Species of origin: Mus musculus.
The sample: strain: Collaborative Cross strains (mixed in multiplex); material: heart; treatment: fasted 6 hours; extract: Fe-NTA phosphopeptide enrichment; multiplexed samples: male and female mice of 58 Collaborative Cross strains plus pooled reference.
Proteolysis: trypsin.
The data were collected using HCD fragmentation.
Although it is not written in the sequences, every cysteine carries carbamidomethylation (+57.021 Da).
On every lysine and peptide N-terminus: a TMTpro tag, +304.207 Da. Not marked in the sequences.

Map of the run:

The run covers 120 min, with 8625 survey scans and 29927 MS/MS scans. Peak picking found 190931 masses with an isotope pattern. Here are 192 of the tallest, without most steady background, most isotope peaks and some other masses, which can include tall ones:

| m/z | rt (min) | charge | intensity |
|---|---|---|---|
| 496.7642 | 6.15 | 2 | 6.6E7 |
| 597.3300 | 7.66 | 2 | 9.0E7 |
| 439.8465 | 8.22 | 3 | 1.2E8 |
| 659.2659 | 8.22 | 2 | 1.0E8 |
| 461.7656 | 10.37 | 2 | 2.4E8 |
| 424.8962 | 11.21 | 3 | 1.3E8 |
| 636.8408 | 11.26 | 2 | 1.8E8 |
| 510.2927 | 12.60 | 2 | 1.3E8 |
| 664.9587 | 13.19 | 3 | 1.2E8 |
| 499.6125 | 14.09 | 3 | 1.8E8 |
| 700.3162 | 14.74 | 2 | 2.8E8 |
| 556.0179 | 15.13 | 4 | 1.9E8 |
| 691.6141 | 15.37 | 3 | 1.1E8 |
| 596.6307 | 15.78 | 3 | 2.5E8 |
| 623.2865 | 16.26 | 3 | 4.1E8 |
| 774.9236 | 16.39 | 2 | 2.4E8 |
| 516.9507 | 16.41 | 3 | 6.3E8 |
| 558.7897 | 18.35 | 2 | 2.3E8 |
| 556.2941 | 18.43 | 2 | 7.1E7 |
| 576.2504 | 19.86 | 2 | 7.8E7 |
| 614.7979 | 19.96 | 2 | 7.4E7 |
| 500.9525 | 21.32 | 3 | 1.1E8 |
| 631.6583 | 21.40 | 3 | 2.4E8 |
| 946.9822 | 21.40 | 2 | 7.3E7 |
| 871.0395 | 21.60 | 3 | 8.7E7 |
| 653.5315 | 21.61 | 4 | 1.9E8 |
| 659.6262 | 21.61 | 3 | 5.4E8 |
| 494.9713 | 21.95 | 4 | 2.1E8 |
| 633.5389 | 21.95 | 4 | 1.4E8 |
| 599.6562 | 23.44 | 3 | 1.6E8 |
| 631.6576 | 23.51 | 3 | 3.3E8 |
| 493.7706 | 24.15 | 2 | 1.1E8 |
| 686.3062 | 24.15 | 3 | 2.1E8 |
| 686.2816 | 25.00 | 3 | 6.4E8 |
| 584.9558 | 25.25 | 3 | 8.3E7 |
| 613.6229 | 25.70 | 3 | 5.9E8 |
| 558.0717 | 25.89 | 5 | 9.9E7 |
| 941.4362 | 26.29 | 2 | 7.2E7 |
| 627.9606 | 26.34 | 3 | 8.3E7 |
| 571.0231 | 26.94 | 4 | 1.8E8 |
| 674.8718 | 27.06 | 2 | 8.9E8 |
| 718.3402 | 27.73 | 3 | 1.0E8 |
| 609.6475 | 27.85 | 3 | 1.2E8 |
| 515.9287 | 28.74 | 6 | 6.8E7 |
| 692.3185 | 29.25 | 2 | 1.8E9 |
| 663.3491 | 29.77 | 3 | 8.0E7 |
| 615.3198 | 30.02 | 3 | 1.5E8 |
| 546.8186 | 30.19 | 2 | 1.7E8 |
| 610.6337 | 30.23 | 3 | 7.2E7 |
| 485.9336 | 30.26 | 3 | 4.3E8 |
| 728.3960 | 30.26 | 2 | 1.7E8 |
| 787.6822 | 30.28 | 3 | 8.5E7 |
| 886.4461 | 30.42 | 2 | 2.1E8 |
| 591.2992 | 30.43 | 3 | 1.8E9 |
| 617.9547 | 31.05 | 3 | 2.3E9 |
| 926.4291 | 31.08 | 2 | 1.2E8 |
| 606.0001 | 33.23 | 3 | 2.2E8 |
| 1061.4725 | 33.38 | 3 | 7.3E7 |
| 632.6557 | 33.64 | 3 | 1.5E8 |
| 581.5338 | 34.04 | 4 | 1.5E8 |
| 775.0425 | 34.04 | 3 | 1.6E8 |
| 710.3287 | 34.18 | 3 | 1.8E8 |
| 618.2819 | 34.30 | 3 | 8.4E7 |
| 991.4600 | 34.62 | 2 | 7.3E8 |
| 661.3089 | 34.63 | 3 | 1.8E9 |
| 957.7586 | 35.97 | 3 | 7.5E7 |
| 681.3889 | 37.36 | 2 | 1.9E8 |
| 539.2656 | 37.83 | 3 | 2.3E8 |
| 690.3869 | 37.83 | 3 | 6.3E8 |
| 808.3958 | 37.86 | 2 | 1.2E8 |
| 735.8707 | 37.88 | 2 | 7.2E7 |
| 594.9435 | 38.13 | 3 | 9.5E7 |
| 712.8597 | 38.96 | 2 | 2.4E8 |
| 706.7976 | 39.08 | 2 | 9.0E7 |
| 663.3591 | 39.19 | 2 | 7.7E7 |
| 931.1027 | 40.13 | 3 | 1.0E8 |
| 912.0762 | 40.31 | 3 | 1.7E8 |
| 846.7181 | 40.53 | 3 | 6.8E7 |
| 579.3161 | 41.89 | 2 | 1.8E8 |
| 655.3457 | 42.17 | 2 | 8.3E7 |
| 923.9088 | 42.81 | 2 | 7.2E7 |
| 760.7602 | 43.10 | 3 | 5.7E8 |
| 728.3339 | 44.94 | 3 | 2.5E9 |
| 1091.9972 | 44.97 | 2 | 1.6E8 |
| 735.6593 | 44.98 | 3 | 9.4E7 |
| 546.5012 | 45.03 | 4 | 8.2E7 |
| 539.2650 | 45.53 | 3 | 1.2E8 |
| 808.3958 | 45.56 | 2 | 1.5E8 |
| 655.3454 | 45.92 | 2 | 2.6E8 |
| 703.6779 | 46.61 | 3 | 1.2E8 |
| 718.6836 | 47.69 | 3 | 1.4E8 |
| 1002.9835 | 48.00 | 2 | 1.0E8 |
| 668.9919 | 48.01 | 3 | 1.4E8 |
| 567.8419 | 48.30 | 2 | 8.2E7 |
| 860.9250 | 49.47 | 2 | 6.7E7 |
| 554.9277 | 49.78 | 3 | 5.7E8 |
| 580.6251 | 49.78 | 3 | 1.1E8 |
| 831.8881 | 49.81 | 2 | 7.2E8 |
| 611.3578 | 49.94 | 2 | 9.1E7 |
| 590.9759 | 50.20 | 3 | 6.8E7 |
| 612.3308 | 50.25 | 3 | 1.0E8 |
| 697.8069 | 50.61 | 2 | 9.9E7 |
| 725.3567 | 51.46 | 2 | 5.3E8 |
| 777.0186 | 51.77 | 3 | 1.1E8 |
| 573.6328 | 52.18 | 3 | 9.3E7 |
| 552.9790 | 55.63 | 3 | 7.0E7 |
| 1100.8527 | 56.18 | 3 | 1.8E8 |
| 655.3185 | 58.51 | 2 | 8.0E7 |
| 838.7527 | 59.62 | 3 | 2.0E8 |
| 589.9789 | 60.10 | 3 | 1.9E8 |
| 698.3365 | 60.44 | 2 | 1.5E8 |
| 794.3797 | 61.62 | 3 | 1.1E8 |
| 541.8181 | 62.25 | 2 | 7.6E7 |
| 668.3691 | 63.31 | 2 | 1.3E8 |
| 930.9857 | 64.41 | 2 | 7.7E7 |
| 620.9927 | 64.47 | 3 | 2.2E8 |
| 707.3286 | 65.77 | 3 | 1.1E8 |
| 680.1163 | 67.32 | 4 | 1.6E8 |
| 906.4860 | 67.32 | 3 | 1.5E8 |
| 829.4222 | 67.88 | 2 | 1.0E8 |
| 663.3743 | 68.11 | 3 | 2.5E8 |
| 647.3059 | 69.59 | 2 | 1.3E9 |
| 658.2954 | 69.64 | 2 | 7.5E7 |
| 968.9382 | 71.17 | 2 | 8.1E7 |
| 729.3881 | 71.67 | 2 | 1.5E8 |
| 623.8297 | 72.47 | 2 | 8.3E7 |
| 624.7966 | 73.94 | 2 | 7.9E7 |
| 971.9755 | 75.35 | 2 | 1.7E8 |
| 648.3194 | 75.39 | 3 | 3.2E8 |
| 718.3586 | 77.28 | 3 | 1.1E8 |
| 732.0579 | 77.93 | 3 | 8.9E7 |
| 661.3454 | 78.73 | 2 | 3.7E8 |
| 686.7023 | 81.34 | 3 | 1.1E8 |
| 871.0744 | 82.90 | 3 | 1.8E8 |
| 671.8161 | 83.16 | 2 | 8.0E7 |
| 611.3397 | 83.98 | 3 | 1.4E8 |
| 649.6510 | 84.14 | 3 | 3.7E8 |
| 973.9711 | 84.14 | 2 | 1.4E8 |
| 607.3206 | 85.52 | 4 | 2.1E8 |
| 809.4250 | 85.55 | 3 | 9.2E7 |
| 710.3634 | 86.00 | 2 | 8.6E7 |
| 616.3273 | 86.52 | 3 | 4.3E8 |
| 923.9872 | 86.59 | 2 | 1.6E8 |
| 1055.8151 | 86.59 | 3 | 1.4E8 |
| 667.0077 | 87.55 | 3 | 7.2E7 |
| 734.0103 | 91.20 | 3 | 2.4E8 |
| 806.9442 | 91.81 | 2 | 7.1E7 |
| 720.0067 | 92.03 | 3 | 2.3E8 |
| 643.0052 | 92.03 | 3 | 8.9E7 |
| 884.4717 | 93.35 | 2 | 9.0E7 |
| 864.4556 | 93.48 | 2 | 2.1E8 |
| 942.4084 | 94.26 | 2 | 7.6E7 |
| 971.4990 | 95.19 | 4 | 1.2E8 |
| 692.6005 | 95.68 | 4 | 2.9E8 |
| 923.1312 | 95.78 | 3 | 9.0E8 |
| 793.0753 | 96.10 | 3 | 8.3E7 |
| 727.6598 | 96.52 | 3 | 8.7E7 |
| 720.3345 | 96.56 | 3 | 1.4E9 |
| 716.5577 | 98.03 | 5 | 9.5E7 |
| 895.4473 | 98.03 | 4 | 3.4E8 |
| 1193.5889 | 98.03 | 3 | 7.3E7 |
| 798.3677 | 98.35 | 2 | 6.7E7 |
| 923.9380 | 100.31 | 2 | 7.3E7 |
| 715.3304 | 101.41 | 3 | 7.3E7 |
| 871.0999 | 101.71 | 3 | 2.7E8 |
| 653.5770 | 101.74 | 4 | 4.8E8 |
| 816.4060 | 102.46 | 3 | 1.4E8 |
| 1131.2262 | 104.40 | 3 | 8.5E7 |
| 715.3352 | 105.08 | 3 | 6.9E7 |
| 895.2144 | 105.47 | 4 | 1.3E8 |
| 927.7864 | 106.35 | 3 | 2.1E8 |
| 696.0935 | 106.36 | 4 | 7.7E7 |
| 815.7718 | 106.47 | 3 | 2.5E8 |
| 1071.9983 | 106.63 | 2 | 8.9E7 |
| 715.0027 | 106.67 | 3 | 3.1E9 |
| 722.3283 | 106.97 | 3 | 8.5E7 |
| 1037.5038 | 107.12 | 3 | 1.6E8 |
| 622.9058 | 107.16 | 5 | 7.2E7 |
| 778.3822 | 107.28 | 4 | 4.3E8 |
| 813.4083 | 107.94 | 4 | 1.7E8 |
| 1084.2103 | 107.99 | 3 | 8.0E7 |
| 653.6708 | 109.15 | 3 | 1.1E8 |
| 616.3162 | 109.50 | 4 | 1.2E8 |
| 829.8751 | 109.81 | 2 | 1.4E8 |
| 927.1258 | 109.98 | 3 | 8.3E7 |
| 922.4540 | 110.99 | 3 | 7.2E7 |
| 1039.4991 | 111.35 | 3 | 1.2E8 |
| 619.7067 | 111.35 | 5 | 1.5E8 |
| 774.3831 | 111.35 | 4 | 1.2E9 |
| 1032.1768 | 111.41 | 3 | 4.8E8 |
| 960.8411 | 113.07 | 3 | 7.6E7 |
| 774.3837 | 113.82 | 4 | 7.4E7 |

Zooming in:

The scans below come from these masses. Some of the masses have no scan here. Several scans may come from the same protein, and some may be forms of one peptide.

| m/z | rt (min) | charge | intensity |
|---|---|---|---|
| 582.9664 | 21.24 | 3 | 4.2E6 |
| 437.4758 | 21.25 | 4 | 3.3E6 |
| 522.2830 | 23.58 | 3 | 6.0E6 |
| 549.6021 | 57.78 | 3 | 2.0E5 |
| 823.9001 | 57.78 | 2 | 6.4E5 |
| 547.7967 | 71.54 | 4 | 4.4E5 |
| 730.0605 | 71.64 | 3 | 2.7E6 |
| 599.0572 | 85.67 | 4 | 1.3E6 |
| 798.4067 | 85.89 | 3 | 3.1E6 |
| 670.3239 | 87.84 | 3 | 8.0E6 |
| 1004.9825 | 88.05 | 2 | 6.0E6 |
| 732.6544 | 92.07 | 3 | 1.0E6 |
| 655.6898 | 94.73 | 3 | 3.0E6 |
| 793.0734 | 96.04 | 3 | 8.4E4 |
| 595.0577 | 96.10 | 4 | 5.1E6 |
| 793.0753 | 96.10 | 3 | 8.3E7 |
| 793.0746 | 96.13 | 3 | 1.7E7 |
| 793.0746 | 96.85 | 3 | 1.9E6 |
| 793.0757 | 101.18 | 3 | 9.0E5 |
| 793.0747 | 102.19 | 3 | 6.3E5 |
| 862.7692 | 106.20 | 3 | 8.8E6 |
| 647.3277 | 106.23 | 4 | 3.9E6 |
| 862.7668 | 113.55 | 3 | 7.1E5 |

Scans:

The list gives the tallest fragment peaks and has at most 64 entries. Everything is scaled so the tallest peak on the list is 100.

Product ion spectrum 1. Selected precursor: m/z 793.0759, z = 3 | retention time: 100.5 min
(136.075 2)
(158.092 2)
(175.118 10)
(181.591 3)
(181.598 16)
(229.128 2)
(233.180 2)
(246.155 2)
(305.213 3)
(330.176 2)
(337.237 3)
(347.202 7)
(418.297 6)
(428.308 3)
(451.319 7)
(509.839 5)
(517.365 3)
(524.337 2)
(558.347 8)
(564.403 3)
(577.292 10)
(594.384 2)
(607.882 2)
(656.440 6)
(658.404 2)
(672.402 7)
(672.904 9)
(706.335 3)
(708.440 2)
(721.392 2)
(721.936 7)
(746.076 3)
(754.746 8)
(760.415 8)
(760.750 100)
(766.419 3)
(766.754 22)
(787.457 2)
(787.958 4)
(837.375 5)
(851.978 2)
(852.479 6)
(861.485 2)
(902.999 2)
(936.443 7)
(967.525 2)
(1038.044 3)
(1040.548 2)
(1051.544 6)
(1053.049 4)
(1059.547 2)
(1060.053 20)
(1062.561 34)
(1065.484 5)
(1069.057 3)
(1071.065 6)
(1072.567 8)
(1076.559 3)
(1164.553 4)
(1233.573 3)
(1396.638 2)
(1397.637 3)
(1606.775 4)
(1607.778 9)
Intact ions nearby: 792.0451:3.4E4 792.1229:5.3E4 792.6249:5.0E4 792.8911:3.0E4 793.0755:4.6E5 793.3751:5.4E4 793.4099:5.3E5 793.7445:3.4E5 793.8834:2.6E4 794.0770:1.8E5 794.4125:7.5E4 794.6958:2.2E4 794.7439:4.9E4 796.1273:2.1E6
Fragment ions: 175.118 (y(1)); 246.155 (y(2)); 347.202 (y(3)); 577.292 (y(5)); 706.335 (y(6)); 837.375 (y(7)); 936.443 (y(8)); 1065.484 (y(9)); 1164.553 (y(10)); 418.297 (b(1)); 517.365 (b(2)); 337.237 (b(3) 2+); 721.392 (b(9) 2+); 158.092 (y(1)-NH3); 229.128 (y(2)-NH3); 330.176 (y(3)-NH3); 1233.573 (y(11)-H3PO4); 1396.638 (y(12)-H3PO4); 1606.775 (y(14)-H3PO4); 656.440 (b(3)-NH3); 558.347 (b(7)-H3PO4 2+); 607.882 (b(8)-H3PO4 2+); 672.402 (b(9)-H3PO4 2+); 721.936 (b(10)-H3PO4 2+); 787.457 (b(11)-H3PO4 2+); 851.978 (b(12)-H3PO4 2+); 760.415 (p-H3PO4 3+); 136.075 (immonium Y); 305.213 (tag ion); 672.904 (b(9)-H3PO4 2+ isotope); 787.958 (b(11)-H3PO4 2+ isotope); 1397.637 (y(12)-H3PO4 isotope)
Possible sequences:
1. LVRPLYS(+79.97)VEVMETETAR	99%
Protein: Titin (Ttn, A2ASS6)

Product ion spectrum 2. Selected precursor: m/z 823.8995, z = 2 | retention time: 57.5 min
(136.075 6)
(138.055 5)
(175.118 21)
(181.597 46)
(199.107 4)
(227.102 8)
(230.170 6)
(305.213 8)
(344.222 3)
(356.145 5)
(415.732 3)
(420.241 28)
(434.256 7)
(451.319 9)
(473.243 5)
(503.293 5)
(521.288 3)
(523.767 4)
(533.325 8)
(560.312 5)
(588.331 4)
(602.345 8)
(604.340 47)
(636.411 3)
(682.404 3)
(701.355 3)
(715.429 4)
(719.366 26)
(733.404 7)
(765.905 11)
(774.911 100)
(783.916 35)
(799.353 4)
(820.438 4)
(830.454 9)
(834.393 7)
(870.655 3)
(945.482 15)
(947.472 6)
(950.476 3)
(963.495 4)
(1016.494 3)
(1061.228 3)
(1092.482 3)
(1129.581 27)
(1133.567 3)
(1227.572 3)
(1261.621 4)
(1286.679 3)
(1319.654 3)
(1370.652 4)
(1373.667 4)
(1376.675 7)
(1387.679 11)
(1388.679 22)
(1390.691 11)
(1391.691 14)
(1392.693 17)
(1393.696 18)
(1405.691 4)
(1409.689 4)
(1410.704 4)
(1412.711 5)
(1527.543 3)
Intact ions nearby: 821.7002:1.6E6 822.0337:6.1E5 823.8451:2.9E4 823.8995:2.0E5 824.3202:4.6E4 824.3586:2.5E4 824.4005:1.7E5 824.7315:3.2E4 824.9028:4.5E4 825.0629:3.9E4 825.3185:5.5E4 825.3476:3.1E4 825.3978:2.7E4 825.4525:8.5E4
Fragment ions: 175.118 (y(1)); 503.293 (y(4)); 604.340 (y(5)); 719.366 (y(6)); 834.393 (y(7)); 947.472 (y(8)); 420.241 (b(1)); 533.325 (b(2)); 701.355 (y(6)-H2O); 1016.494 (y(9)-H3PO4); 1129.581 (y(10)-H3PO4); 602.345 (b(3)-H3PO4); 715.429 (b(4)-H3PO4); 830.454 (b(5)-H3PO4); 945.482 (b(6)-H3PO4); 1133.567 (b(8)-H3PO4); 1261.621 (b(9)-H3PO4); 774.911 (p-H3PO4 2+); 305.213 (tag ion)
Possible sequences:
1. DLS(+79.97)IDDTSQIR	99%
Protein: Titin (Ttn, A2ASS6)

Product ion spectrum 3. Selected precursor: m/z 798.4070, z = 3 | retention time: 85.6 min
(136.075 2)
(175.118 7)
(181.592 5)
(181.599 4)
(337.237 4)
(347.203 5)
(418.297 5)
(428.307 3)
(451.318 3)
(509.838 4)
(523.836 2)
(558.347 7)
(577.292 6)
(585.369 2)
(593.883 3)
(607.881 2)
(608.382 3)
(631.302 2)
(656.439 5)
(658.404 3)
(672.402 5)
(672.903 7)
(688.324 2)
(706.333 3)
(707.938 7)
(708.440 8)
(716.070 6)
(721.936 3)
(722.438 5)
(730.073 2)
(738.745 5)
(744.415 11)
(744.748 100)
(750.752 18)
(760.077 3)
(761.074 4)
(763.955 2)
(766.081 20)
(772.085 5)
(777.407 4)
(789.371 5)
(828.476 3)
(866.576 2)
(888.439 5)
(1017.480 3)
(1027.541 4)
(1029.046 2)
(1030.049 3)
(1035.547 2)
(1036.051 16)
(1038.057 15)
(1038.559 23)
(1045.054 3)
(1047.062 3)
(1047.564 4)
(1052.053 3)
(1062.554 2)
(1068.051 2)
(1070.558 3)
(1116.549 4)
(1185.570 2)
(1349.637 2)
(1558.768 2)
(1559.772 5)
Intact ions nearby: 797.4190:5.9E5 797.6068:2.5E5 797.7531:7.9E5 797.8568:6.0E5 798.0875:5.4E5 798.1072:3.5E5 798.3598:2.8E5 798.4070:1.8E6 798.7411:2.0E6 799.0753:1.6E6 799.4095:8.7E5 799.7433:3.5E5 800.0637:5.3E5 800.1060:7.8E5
Compared with scan 1, this peptide measures about 15.99 Da heavier. Shared peaks include scan 1's b(1), b(3) 2+, y(1), y(3), y(5) and y(6).
Fragment ions: 175.118 (y(1)); 347.203 (y(3)); 577.292 (y(5)); 706.333 (y(6)); 418.297 (b(1)); 337.237 (b(3) 2+); 523.836 (b(6) 2+); 688.324 (y(6)-H2O); 789.371 (y(7)-CH4SO); 888.439 (y(8)-CH4SO); 1017.480 (y(9)-CH4SO); 1116.549 (y(10)-CH4SO); 656.439 (b(3)-NH3); 866.576 (b(5)-NH3); 558.347 (b(7)-H3PO4 2+); 607.881 (b(8)-H3PO4 2+); 672.402 (b(9)-H3PO4 2+); 721.936 (b(10)-H3PO4 2+); 136.075 (immonium Y); 608.382 (b(8)-H3PO4 2+ isotope); 672.903 (b(9)-H3PO4 2+ isotope)
Possible sequences:
1. LVRPLYS(+79.97)VEVM(+15.99)ETETAR	90%
Protein: Titin (Ttn, A2ASS6)

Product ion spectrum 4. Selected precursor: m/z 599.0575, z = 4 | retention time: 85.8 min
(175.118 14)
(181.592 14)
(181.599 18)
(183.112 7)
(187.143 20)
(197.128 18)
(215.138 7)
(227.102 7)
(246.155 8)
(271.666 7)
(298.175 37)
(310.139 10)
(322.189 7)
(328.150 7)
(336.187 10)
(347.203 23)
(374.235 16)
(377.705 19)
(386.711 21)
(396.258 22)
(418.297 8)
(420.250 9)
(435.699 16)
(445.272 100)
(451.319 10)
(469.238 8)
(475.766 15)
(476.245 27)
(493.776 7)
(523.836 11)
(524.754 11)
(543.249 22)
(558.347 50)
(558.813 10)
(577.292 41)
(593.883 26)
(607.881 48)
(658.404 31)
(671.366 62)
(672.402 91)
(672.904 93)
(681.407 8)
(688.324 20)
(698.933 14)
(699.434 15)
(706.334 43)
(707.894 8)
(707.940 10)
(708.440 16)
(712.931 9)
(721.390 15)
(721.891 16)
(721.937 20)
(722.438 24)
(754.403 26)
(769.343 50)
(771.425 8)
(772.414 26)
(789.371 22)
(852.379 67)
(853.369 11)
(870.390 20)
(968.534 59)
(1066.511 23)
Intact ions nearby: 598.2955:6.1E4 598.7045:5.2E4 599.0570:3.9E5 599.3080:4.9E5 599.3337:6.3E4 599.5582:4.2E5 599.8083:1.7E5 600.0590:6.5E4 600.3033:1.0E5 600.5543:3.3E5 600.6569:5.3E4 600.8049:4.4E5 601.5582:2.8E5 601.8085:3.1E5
Same neutral mass as scan 3, in a different charge state and at about the same time. Recurring here: scan 3's b(1), b(6) 2+, y(1), y(3), y(5) and y(6).
Fragment ions: 175.118 (y(1)); 246.155 (y(2)); 347.203 (y(3)); 476.245 (y(4)); 577.292 (y(5)); 706.334 (y(6)); 853.369 (y(7)); 418.297 (b(1)); 523.836 (b(6) 2+); 721.390 (b(9) 2+); 688.324 (y(6)-H2O); 789.371 (y(7)-CH4SO); 558.347 (b(7)-H3PO4 2+); 607.881 (b(8)-H3PO4 2+); 672.402 (b(9)-H3PO4 2+); 721.937 (b(10)-H3PO4 2+); 672.904 (b(9)-H3PO4 2+ isotope); 721.891 (b(9) 2+ isotope); 722.438 (b(10)-H3PO4 2+ isotope)
Possible sequences:
1. LVRPLYS(+79.97)VEVM(+15.99)ETETAR	99%
Protein: Titin (Ttn, A2ASS6)

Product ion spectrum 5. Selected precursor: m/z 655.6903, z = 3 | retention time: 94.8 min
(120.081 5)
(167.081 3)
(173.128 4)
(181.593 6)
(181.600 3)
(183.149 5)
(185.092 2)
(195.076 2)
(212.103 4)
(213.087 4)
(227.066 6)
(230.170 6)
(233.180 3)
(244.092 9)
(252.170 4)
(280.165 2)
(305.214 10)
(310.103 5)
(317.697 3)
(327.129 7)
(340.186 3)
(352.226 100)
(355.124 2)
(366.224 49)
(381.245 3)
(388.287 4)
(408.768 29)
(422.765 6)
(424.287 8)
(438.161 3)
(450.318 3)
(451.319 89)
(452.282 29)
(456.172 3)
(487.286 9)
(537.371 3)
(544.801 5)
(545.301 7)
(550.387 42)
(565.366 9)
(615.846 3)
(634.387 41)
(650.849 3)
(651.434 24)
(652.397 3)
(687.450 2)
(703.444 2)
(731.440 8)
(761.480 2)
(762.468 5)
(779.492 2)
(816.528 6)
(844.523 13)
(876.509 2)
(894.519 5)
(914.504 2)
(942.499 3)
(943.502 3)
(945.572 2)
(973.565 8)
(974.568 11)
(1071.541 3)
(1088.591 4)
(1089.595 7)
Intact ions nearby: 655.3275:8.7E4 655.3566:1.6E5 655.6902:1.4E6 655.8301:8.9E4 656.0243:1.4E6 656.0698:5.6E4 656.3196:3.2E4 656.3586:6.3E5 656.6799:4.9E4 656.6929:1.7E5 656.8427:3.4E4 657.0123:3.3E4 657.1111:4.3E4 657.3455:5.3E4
Fragment ions: 451.319 (y(1)); 550.387 (y(2)); 651.434 (y(3)); 779.492 (y(4)); 894.519 (y(5)); 452.282 (b(1)); 565.366 (b(2)); 942.499 (b(5)); 1071.541 (b(6)); 761.480 (y(4)-H2O); 762.468 (y(4)-NH3); 381.245 (y(4)-H2O 2+); 876.509 (y(5)-H2O); 634.387 (b(3)-H3PO4); 731.440 (b(4)-H3PO4); 844.523 (b(5)-H3PO4); 973.565 (b(6)-H3PO4); 1088.591 (b(7)-H3PO4); 424.287 (a(1)); 537.371 (a(2)); 914.504 (a(5)); 244.092 (int. DQ); 340.186 (int. PLE); 120.081 (immonium F); 305.214 (tag ion)
Possible sequences:
1. FIS(+79.97)PLEDQTVK	99%
Protein: Titin (Ttn, A2ASS6)

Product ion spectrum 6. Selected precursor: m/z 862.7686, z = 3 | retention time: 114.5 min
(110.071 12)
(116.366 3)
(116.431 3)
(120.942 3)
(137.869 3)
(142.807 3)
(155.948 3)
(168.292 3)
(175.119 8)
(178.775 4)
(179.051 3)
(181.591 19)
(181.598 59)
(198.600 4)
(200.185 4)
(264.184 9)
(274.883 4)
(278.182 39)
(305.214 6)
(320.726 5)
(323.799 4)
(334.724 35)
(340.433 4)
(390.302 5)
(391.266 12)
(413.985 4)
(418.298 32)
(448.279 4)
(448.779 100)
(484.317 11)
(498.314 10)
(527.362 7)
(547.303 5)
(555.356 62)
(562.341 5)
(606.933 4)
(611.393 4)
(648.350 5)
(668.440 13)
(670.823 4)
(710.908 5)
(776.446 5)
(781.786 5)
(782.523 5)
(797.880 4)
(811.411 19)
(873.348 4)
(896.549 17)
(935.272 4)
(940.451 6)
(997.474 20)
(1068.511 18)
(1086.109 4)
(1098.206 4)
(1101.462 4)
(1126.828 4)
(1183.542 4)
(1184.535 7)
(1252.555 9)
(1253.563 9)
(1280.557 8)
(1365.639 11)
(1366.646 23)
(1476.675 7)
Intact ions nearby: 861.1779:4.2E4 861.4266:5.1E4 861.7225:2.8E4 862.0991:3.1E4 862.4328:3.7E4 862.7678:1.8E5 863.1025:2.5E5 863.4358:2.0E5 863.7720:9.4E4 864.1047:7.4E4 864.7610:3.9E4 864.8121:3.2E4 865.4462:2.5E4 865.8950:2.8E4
Fragment ions: 175.119 (y(1)); 547.303 (y(4)); 648.350 (y(5)); 811.411 (y(6)); 940.451 (y(7)); 997.474 (y(8)); 1068.511 (y(9)); 1183.542 (y(10)); 418.298 (b(1)); 555.356 (b(2)); 278.182 (b(2) 2+); 668.440 (b(3)); 334.724 (b(3) 2+); 391.266 (b(4) 2+); 896.549 (b(5)); 448.779 (b(5) 2+); 498.314 (b(6) 2+); 562.341 (b(7) 2+); 1252.555 (y(11)-H3PO4); 1365.639 (y(12)-H3PO4); 710.908 (b(10)-H3PO4 2+); 390.302 (a(1)); 527.362 (a(2)); 110.071 (immonium H); 305.214 (tag ion); 1253.563 (y(11)-H3PO4 isotope)
Possible sequences:
1. LHIIDVQLS(+79.97)DAGEYTCVLR	99%
Protein: Titin (Ttn, A2ASS6)

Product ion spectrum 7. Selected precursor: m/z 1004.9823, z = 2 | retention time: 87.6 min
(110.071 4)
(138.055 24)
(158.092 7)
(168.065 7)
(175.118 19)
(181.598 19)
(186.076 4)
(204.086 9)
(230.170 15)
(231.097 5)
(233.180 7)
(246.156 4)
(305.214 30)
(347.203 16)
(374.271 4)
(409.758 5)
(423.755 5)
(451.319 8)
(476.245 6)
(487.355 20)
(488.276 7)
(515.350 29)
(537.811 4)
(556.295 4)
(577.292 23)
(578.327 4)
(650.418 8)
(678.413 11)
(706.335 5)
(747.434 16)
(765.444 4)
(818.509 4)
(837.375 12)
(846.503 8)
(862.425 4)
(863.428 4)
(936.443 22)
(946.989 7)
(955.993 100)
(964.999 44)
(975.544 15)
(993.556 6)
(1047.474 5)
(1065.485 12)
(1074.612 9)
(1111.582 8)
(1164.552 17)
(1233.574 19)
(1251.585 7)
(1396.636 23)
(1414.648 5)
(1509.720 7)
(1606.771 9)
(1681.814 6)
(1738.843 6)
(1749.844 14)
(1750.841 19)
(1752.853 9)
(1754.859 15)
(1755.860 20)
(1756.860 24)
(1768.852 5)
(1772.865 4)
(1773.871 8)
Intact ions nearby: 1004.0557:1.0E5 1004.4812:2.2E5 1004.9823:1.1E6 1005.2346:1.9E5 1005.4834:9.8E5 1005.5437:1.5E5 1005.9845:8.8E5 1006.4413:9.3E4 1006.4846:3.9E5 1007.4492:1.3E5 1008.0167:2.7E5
Against scan 1, the neutral mass is about 368.26 Da lighter. The peaks in common include that scan's y(2), y(3), y(5), y(6), y(7), y(8), y(9) and y(10).
Fragment ions: 175.118 (y(1)); 246.156 (y(2)); 347.203 (y(3)); 476.245 (y(4)); 577.292 (y(5)); 706.335 (y(6)); 837.375 (y(7)); 936.443 (y(8)); 1065.485 (y(9)); 1164.552 (y(10)); 515.350 (b(2)); 678.413 (b(3)); 158.092 (y(1)-NH3); 1047.474 (y(9)-H2O); 1233.574 (y(11)-H3PO4); 1396.636 (y(12)-H3PO4); 1509.720 (y(13)-H3PO4); 747.434 (b(4)-H3PO4); 846.503 (b(5)-H3PO4); 975.544 (b(6)-H3PO4); 1074.612 (b(7)-H3PO4); 374.271 (a(1)); 487.355 (a(2)); 650.418 (a(3)); 955.993 (p-H3PO4 2+); 231.097 (int. ET); 305.214 (tag ion)
Possible sequences:
1. PLYS(+79.97)VEVMETETAR	99%
Protein: Titin (Ttn, A2ASS6)

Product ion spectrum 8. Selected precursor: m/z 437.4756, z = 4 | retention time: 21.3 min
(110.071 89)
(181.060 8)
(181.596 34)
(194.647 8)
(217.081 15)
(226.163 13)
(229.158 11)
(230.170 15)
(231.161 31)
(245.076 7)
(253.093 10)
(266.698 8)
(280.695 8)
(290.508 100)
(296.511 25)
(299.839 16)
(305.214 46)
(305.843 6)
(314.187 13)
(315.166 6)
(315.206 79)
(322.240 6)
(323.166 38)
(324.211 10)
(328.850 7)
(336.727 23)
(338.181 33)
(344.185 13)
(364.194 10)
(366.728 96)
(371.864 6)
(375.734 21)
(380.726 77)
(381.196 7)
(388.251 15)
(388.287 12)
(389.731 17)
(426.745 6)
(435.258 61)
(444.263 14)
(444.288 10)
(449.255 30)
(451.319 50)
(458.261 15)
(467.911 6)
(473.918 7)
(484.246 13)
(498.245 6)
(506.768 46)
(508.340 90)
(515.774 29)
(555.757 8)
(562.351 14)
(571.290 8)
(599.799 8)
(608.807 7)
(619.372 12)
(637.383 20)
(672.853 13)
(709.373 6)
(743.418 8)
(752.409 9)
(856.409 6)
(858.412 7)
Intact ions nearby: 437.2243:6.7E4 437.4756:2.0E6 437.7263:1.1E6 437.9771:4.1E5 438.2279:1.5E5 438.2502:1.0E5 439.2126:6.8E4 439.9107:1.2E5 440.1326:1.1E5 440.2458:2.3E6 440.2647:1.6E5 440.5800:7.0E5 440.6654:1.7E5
Fragment ions: 451.319 (y(1)); 226.163 (y(1) 2+); 508.340 (y(2)); 637.383 (y(3)); 752.409 (y(4)); 231.161 (b(1) 2+); 280.695 (b(2) 2+); 364.194 (b(3) 2+); 498.245 (b(5) 2+); 555.757 (b(6) 2+); 619.372 (y(3)-H2O); 709.373 (b(3)-H2O); 315.206 (b(3)-H3PO4 2+); 380.726 (b(4)-H3PO4 2+); 449.255 (b(5)-H3PO4 2+); 506.768 (b(6)-H3PO4 2+); 571.290 (b(7)-H3PO4 2+); 599.799 (b(8)-H3PO4 2+); 217.081 (int. DE-CO); 245.076 (int. DE); 253.093 (int. HD); 110.071 (immonium H); 305.214 (tag ion)
Possible sequences:
1. RVS(+79.97)MHDEGK	99%
Protein: Titin (Ttn, A2ASS6)

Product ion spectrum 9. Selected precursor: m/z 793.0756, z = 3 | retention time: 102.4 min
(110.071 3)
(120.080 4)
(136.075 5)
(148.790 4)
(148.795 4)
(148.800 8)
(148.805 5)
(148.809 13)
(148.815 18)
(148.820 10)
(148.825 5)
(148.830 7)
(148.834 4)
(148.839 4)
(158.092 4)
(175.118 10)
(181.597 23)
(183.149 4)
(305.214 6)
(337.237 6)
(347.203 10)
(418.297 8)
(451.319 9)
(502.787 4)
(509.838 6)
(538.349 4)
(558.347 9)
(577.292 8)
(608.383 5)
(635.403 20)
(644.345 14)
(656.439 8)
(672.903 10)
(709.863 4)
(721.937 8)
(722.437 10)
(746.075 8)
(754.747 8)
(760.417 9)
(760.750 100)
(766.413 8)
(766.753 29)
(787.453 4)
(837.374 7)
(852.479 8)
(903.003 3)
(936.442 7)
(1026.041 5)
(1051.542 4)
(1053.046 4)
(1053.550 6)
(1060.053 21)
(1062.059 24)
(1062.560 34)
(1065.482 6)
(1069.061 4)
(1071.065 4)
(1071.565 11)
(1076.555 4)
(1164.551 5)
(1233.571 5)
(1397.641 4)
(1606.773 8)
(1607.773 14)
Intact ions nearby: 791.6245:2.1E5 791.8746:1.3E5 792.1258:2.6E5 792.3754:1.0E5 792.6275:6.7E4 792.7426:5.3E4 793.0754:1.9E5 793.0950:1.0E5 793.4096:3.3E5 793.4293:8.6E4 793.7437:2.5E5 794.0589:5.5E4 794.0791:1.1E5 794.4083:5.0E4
The same precursor as scan 1, but 2 min later. The peaks in common include scan 1's b(3) 2+, y(1), y(3), y(5), y(7), y(8), y(9) and y(10).
Fragment ions: 175.118 (y(1)); 347.203 (y(3)); 577.292 (y(5)); 837.374 (y(7)); 936.442 (y(8)); 1065.482 (y(9)); 1164.551 (y(10)); 418.297 (b(1)); 337.237 (b(3) 2+); 158.092 (y(1)-NH3); 1233.571 (y(11)-H3PO4); 1606.773 (y(14)-H3PO4); 656.439 (b(3)-NH3); 558.347 (b(7)-H3PO4 2+); 721.937 (b(10)-H3PO4 2+); 787.453 (b(11)-H3PO4 2+); 760.417 (p-H3PO4 3+); 136.075 (immonium Y); 305.214 (tag ion); 722.437 (b(10)-H3PO4 2+ isotope); 1607.773 (y(14)-H3PO4 isotope)
Possible sequences:
1. LVRPLYS(+79.97)VEVMETETAR	99%
Protein: Titin (Ttn, A2ASS6)

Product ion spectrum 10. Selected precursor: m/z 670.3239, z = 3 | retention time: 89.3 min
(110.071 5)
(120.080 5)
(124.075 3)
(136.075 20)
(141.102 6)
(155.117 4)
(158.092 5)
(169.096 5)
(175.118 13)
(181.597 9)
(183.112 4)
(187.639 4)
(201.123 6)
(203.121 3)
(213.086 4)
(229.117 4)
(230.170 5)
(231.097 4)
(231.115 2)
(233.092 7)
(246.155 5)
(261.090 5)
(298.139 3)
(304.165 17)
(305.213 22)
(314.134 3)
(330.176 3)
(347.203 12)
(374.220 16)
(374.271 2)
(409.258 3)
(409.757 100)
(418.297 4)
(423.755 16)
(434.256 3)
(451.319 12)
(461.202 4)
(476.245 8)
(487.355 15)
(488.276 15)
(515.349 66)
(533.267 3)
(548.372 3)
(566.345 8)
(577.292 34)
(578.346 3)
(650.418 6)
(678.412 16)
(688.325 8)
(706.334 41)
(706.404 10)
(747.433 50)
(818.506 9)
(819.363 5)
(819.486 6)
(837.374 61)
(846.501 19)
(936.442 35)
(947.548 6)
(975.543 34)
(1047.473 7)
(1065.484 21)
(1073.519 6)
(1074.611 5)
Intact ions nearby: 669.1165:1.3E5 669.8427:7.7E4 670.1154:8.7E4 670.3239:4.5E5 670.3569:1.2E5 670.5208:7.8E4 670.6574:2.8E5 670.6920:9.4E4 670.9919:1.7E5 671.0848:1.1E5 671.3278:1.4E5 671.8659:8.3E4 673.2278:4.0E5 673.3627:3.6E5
The same neutral mass as scan 7, at another charge, but 2 min later. Shared peaks include that scan's y(2), y(3), y(4), y(5), y(6), y(7), y(8) and y(9).
Fragment ions: 175.118 (y(1)); 246.155 (y(2)); 347.203 (y(3)); 476.245 (y(4)); 577.292 (y(5)); 706.334 (y(6)); 837.374 (y(7)); 936.442 (y(8)); 1065.484 (y(9)); 515.349 (b(2)); 678.412 (b(3)); 1073.519 (b(6)); 158.092 (y(1)-NH3); 330.176 (y(3)-NH3); 688.325 (y(6)-H2O); 819.363 (y(7)-H2O); 1047.473 (y(9)-H2O); 747.433 (b(4)-H3PO4); 846.501 (b(5)-H3PO4); 975.543 (b(6)-H3PO4); 1074.611 (b(7)-H3PO4); 374.271 (a(1)); 487.355 (a(2)); 650.418 (a(3)); 201.123 (int. VE-CO); 203.121 (int. VM-CO); 213.086 (int. ET-H2O); 229.117 (int. VE); 231.097 (int. ET); 231.115 (int. VM); 261.090 (int. ME); 461.202 (int. VMET); 136.075 (immonium Y); 305.213 (tag ion)
Possible sequences:
1. PLYS(+79.97)VEVMETETAR	99%
Protein: Titin (Ttn, A2ASS6)

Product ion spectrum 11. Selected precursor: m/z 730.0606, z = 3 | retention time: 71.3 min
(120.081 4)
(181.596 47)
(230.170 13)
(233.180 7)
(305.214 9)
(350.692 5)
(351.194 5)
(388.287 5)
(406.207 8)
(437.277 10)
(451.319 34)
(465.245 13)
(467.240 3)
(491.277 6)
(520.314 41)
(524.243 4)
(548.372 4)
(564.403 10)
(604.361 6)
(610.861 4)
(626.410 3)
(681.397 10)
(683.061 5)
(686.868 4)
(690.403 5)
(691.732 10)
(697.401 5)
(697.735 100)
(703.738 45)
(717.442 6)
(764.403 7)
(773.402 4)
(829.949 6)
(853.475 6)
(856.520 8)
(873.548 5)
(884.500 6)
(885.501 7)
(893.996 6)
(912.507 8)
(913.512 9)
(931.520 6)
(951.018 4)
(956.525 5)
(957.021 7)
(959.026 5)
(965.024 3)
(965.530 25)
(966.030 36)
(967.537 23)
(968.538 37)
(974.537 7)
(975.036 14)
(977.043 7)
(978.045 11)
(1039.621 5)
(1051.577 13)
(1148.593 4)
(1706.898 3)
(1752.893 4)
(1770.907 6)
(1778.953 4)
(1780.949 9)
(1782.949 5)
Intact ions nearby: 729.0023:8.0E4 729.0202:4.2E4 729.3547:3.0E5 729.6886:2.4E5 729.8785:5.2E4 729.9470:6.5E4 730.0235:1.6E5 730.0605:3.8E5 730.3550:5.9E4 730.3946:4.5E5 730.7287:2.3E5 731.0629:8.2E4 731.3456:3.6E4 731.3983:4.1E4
Fragment ions: 451.319 (y(1)); 564.403 (y(2)); 853.475 (y(4)); 1051.577 (y(6)); 491.277 (b(2)); 604.361 (b(3)); 717.442 (b(4)); 873.548 (b(5)); 437.277 (b(5) 2+); 856.520 (b(5)-NH3); 1039.621 (b(7)-H3PO4); 520.314 (b(7)-H3PO4 2+); 697.401 (p-H3PO4 3+); 305.214 (tag ion)
Possible sequences:
1. GELLRPS(+79.97)PTCEIK	99%
Protein: Titin (Ttn, A2ASS6)

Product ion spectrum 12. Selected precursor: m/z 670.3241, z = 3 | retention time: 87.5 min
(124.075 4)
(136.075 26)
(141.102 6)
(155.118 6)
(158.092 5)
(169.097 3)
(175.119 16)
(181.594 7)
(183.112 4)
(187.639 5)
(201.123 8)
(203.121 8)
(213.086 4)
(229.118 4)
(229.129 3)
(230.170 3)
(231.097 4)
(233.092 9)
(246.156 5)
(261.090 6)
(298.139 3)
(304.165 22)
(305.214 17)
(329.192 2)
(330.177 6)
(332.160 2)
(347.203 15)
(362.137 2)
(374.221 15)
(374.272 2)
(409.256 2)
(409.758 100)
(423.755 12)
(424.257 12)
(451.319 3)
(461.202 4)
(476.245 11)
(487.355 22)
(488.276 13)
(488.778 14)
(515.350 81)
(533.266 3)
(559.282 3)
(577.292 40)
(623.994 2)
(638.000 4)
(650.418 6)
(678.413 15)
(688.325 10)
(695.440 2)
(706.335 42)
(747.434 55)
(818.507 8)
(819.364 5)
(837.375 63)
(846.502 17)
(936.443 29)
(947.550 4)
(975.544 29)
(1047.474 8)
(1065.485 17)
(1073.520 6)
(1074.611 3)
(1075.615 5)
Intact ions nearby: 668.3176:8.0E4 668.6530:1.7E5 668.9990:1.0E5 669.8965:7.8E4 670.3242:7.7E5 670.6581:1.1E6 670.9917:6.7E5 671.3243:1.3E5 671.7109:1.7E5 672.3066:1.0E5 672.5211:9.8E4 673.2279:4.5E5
Same neutral mass as scan 7, at another charge and at about the same time. The peaks in common include scan 7's y(2), y(3), y(4), y(5), y(6), y(7), y(8) and y(9).
Fragment ions: 175.119 (y(1)); 246.156 (y(2)); 347.203 (y(3)); 476.245 (y(4)); 577.292 (y(5)); 706.335 (y(6)); 837.375 (y(7)); 936.443 (y(8)); 1065.485 (y(9)); 515.350 (b(2)); 678.413 (b(3)); 1073.520 (b(6)); 158.092 (y(1)-NH3); 229.129 (y(2)-NH3); 329.192 (y(3)-H2O); 330.177 (y(3)-NH3); 559.282 (y(5)-H2O); 688.325 (y(6)-H2O); 819.364 (y(7)-H2O); 1047.474 (y(9)-H2O); 747.434 (b(4)-H3PO4); 846.502 (b(5)-H3PO4); 975.544 (b(6)-H3PO4); 1074.611 (b(7)-H3PO4); 374.272 (a(1)); 487.355 (a(2)); 650.418 (a(3)); 201.123 (int. VE-CO); 213.086 (int. ET-H2O); 229.118 (int. VE); 231.097 (int. ET); 261.090 (int. ME); 362.137 (int. MET); 461.202 (int. VMET); 136.075 (immonium Y); 305.214 (tag ion)
Possible sequences:
1. PLYS(+79.97)VEVMETETAR	99%
Protein: Titin (Ttn, A2ASS6)

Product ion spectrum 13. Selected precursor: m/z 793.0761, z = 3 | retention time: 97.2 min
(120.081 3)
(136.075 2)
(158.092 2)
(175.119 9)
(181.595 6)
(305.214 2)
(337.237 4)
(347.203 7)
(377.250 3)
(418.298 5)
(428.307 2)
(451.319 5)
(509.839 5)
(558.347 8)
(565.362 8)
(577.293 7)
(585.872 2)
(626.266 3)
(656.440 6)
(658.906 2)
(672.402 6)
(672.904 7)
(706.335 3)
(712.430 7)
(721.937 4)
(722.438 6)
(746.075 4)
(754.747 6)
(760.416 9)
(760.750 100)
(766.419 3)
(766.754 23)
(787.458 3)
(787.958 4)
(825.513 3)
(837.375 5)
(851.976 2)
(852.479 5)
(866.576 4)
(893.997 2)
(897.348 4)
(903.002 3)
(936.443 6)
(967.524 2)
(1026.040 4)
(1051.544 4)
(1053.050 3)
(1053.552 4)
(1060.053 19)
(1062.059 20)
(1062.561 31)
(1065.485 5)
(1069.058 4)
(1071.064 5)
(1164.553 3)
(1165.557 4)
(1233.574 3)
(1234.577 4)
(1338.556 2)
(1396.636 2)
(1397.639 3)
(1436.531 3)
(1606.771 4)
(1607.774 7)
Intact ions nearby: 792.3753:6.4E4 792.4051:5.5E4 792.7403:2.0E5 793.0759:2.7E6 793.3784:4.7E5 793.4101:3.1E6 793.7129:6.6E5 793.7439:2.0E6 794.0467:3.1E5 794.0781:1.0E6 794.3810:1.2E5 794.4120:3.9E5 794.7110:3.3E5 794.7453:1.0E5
The same precursor as scan 1, but 3 min earlier. Recurring here: that scan's y(1), y(3), y(5), y(6), y(7), y(8), y(9) and y(10).
Fragment ions: 175.119 (y(1)); 347.203 (y(3)); 577.293 (y(5)); 706.335 (y(6)); 837.375 (y(7)); 936.443 (y(8)); 1065.485 (y(9)); 1164.553 (y(10)); 418.298 (b(1)); 337.237 (b(3) 2+); 158.092 (y(1)-NH3); 1233.574 (y(11)-H3PO4); 1396.636 (y(12)-H3PO4); 1606.771 (y(14)-H3PO4); 656.440 (b(3)-NH3); 377.250 (b(4)-NH3 2+); 866.576 (b(5)-NH3); 558.347 (b(7)-H3PO4 2+); 672.402 (b(9)-H3PO4 2+); 721.937 (b(10)-H3PO4 2+); 787.458 (b(11)-H3PO4 2+); 851.976 (b(12)-H3PO4 2+); 760.416 (p-H3PO4 3+); 136.075 (immonium Y); 305.214 (tag ion); 672.904 (b(9)-H3PO4 2+ isotope); 722.438 (b(10)-H3PO4 2+ isotope); 787.958 (b(11)-H3PO4 2+ isotope); 852.479 (b(12)-H3PO4 2+ isotope); 1165.557 (y(10) isotope); 1234.577 (y(11)-H3PO4 isotope); 1397.639 (y(12)-H3PO4 isotope); 1607.774 (y(14)-H3PO4 isotope)
Possible sequences:
1. LVRPLYS(+79.97)VEVMETETAR	99%
Protein: Titin (Ttn, A2ASS6)

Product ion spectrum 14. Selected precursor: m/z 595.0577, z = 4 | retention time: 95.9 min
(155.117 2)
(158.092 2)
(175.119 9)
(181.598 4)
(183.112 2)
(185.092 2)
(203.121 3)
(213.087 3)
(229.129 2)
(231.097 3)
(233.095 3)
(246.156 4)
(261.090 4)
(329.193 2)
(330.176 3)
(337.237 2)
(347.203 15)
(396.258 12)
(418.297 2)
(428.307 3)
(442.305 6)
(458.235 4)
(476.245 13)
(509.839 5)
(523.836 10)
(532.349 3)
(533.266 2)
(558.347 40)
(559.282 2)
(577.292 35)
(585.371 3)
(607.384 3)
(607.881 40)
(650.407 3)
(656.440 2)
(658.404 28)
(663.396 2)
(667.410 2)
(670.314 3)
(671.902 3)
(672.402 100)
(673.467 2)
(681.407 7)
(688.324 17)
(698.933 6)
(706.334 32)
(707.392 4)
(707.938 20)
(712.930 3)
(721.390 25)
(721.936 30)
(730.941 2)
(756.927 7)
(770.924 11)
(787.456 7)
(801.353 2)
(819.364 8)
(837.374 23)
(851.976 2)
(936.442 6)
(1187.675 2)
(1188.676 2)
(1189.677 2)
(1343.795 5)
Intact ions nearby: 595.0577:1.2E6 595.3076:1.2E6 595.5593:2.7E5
The same neutral mass as scan 9, in a different charge state, but 7 min earlier. Recurring here: that scan's b(1), b(3) 2+, y(1), y(3), y(5), y(7) and y(8).
Fragment ions: 175.119 (y(1)); 246.156 (y(2)); 347.203 (y(3)); 476.245 (y(4)); 577.292 (y(5)); 706.334 (y(6)); 837.374 (y(7)); 936.442 (y(8)); 418.297 (b(1)); 673.467 (b(3)); 337.237 (b(3) 2+); 442.305 (b(5) 2+); 523.836 (b(6) 2+); 721.390 (b(9) 2+); 770.924 (b(10) 2+); 158.092 (y(1)-NH3); 229.129 (y(2)-NH3); 329.193 (y(3)-H2O); 330.176 (y(3)-NH3); 458.235 (y(4)-H2O); 559.282 (y(5)-H2O); 688.324 (y(6)-H2O); 819.364 (y(7)-H2O); 656.440 (b(3)-NH3); 558.347 (b(7)-H3PO4 2+); 607.881 (b(8)-H3PO4 2+); 1343.795 (b(9)-H3PO4); 672.402 (b(9)-H3PO4 2+); 721.936 (b(10)-H3PO4 2+); 787.456 (b(11)-H3PO4 2+); 851.976 (b(12)-H3PO4 2+); 213.087 (int. ET-H2O); 231.097 (int. ET); 233.095 (int. ME-CO); 261.090 (int. ME)
Possible sequences:
1. LVRPLYS(+79.97)VEVMETETAR	99%
Protein: Titin (Ttn, A2ASS6)

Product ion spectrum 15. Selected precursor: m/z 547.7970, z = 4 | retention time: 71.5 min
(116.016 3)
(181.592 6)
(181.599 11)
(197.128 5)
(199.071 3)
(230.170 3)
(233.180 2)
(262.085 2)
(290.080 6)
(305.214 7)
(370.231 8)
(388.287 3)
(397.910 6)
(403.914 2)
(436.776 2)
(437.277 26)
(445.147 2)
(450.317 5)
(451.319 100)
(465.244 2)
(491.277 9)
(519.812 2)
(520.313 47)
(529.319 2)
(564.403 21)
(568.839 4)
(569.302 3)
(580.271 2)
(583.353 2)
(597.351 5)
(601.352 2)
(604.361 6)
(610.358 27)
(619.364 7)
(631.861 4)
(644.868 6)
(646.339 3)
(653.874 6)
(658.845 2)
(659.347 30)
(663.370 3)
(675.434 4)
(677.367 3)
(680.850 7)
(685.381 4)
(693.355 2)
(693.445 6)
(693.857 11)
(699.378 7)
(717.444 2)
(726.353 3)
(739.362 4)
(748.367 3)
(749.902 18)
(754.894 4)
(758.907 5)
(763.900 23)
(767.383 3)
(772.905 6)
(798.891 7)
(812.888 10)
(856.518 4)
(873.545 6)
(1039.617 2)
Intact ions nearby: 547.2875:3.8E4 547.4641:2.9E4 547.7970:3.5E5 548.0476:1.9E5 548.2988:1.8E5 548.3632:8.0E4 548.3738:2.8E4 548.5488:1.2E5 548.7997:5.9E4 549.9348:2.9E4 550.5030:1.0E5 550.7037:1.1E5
Same neutral mass as scan 11, in a different charge state and at about the same time. Recurring here: scan 11's b(2), b(3), b(4), b(5), b(5) 2+, y(1) and y(2).
Fragment ions: 451.319 (y(1)); 564.403 (y(2)); 693.445 (y(3)); 491.277 (b(2)); 604.361 (b(3)); 717.444 (b(4)); 873.545 (b(5)); 437.277 (b(5) 2+); 569.302 (b(7) 2+); 748.367 (b(10) 2+); 812.888 (b(11) 2+); 675.434 (y(3)-H2O); 856.518 (b(5)-NH3); 1039.617 (b(7)-H3PO4); 520.313 (b(7)-H3PO4 2+); 568.839 (b(8)-H3PO4 2+); 619.364 (b(9)-H3PO4 2+); 659.347 (b(9)-H2O 2+); 699.378 (b(10)-H3PO4 2+); 739.362 (b(10)-H2O 2+); 763.900 (b(11)-H3PO4 2+); 262.085 (int. TC); 290.080 (int. CE); 305.214 (tag ion)
Possible sequences:
1. GELLRPS(+79.97)PTCEIK	99%
Protein: Titin (Ttn, A2ASS6)

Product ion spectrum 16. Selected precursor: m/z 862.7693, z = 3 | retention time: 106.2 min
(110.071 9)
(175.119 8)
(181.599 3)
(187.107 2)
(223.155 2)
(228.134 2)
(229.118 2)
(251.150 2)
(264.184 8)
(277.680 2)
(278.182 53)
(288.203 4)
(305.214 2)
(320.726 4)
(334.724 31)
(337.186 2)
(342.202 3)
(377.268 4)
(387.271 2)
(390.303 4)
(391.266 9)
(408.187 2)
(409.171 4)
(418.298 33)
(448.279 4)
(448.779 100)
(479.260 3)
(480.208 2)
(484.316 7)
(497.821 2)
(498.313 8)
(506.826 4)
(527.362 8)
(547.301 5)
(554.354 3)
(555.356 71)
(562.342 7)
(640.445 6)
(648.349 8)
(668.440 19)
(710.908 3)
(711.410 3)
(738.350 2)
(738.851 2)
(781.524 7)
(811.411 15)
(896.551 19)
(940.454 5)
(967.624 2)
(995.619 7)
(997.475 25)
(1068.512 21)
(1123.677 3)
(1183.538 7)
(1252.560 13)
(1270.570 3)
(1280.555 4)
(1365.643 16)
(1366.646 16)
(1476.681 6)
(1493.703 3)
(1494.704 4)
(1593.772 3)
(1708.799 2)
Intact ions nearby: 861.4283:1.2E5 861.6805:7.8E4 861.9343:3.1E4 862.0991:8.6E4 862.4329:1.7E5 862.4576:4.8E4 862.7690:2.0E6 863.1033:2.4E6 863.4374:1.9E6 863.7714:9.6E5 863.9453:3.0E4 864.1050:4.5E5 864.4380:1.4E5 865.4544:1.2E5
The same precursor as scan 6, but 8 min earlier. The peaks in common include scan 6's y(1), y(4), y(5), y(6), y(7), y(8), y(9) and y(10).
Fragment ions: 175.119 (y(1)); 288.203 (y(2)); 387.271 (y(3)); 547.301 (y(4)); 648.349 (y(5)); 811.411 (y(6)); 940.454 (y(7)); 997.475 (y(8)); 1068.512 (y(9)); 1183.538 (y(10)); 418.298 (b(1)); 555.356 (b(2)); 278.182 (b(2) 2+); 668.440 (b(3)); 334.724 (b(3) 2+); 781.524 (b(4)); 391.266 (b(4) 2+); 896.551 (b(5)); 448.779 (b(5) 2+); 995.619 (b(6)); 498.313 (b(6) 2+); 1123.677 (b(7)); 562.342 (b(7) 2+); 1252.560 (y(11)-H3PO4); 1365.643 (y(12)-H3PO4); 1493.703 (y(13)-H3PO4); 710.908 (b(10)-H3PO4 2+); 390.303 (a(1)); 527.362 (a(2)); 640.445 (a(3)); 967.624 (a(6)); 223.155 (int. HI-CO); 228.134 (int. VQ); 229.118 (int. ID); 251.150 (int. HI); 342.202 (int. IID); 479.260 (int. HIID); 110.071 (immonium H); 305.214 (tag ion); 711.410 (b(10)-H3PO4 2+ isotope); 1366.646 (y(12)-H3PO4 isotope); 1494.704 (y(13)-H3PO4 isotope)
Possible sequences:
1. LHIIDVQLS(+79.97)DAGEYTCVLR	99%
Protein: Titin (Ttn, A2ASS6)

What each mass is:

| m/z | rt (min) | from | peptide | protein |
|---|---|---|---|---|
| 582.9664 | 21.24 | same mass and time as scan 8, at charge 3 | RVS(+79.97)MHDEGK | Ttn |
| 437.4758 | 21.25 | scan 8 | RVS(+79.97)MHDEGK | Ttn |
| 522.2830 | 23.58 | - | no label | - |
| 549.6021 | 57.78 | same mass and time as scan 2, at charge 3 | DLS(+79.97)IDDTSQIR | Ttn |
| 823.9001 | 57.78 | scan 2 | DLS(+79.97)IDDTSQIR | Ttn |
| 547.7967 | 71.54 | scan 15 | GELLRPS(+79.97)PTCEIK | Ttn |
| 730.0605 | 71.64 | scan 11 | GELLRPS(+79.97)PTCEIK | Ttn |
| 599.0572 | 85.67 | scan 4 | LVRPLYS(+79.97)VEVM(+15.99)ETETAR | Ttn |
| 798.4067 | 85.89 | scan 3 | LVRPLYS(+79.97)VEVM(+15.99)ETETAR | Ttn |
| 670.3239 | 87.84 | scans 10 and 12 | PLYS(+79.97)VEVMETETAR | Ttn |
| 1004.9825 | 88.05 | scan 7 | PLYS(+79.97)VEVMETETAR | Ttn |
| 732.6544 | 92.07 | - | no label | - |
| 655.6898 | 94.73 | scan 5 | FIS(+79.97)PLEDQTVK | Ttn |
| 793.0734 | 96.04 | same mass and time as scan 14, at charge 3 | LVRPLYS(+79.97)VEVMETETAR | Ttn |
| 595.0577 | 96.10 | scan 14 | LVRPLYS(+79.97)VEVMETETAR | Ttn |
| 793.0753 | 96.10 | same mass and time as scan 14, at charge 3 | LVRPLYS(+79.97)VEVMETETAR | Ttn |
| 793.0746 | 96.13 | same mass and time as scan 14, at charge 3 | LVRPLYS(+79.97)VEVMETETAR | Ttn |
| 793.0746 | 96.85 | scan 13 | LVRPLYS(+79.97)VEVMETETAR | Ttn |
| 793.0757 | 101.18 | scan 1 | LVRPLYS(+79.97)VEVMETETAR | Ttn |
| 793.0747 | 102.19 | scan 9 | LVRPLYS(+79.97)VEVMETETAR | Ttn |
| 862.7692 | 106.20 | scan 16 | LHIIDVQLS(+79.97)DAGEYTCVLR | Ttn |
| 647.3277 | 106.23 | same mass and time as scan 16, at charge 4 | LHIIDVQLS(+79.97)DAGEYTCVLR | Ttn |
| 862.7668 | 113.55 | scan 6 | LHIIDVQLS(+79.97)DAGEYTCVLR | Ttn |

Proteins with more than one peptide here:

- Scans 1, 2, 3, 4, 5, 6, 7, 8, 9, 10, 11, 12, 13, 14, 15 and 16: 7 peptides of Titin (Ttn, A2ASS6). These scans cover residues 12964-12982, 13222-13234, 13365-13375, 13762-13770, 13778-13788 and 13898-13914 of its 35213 residues.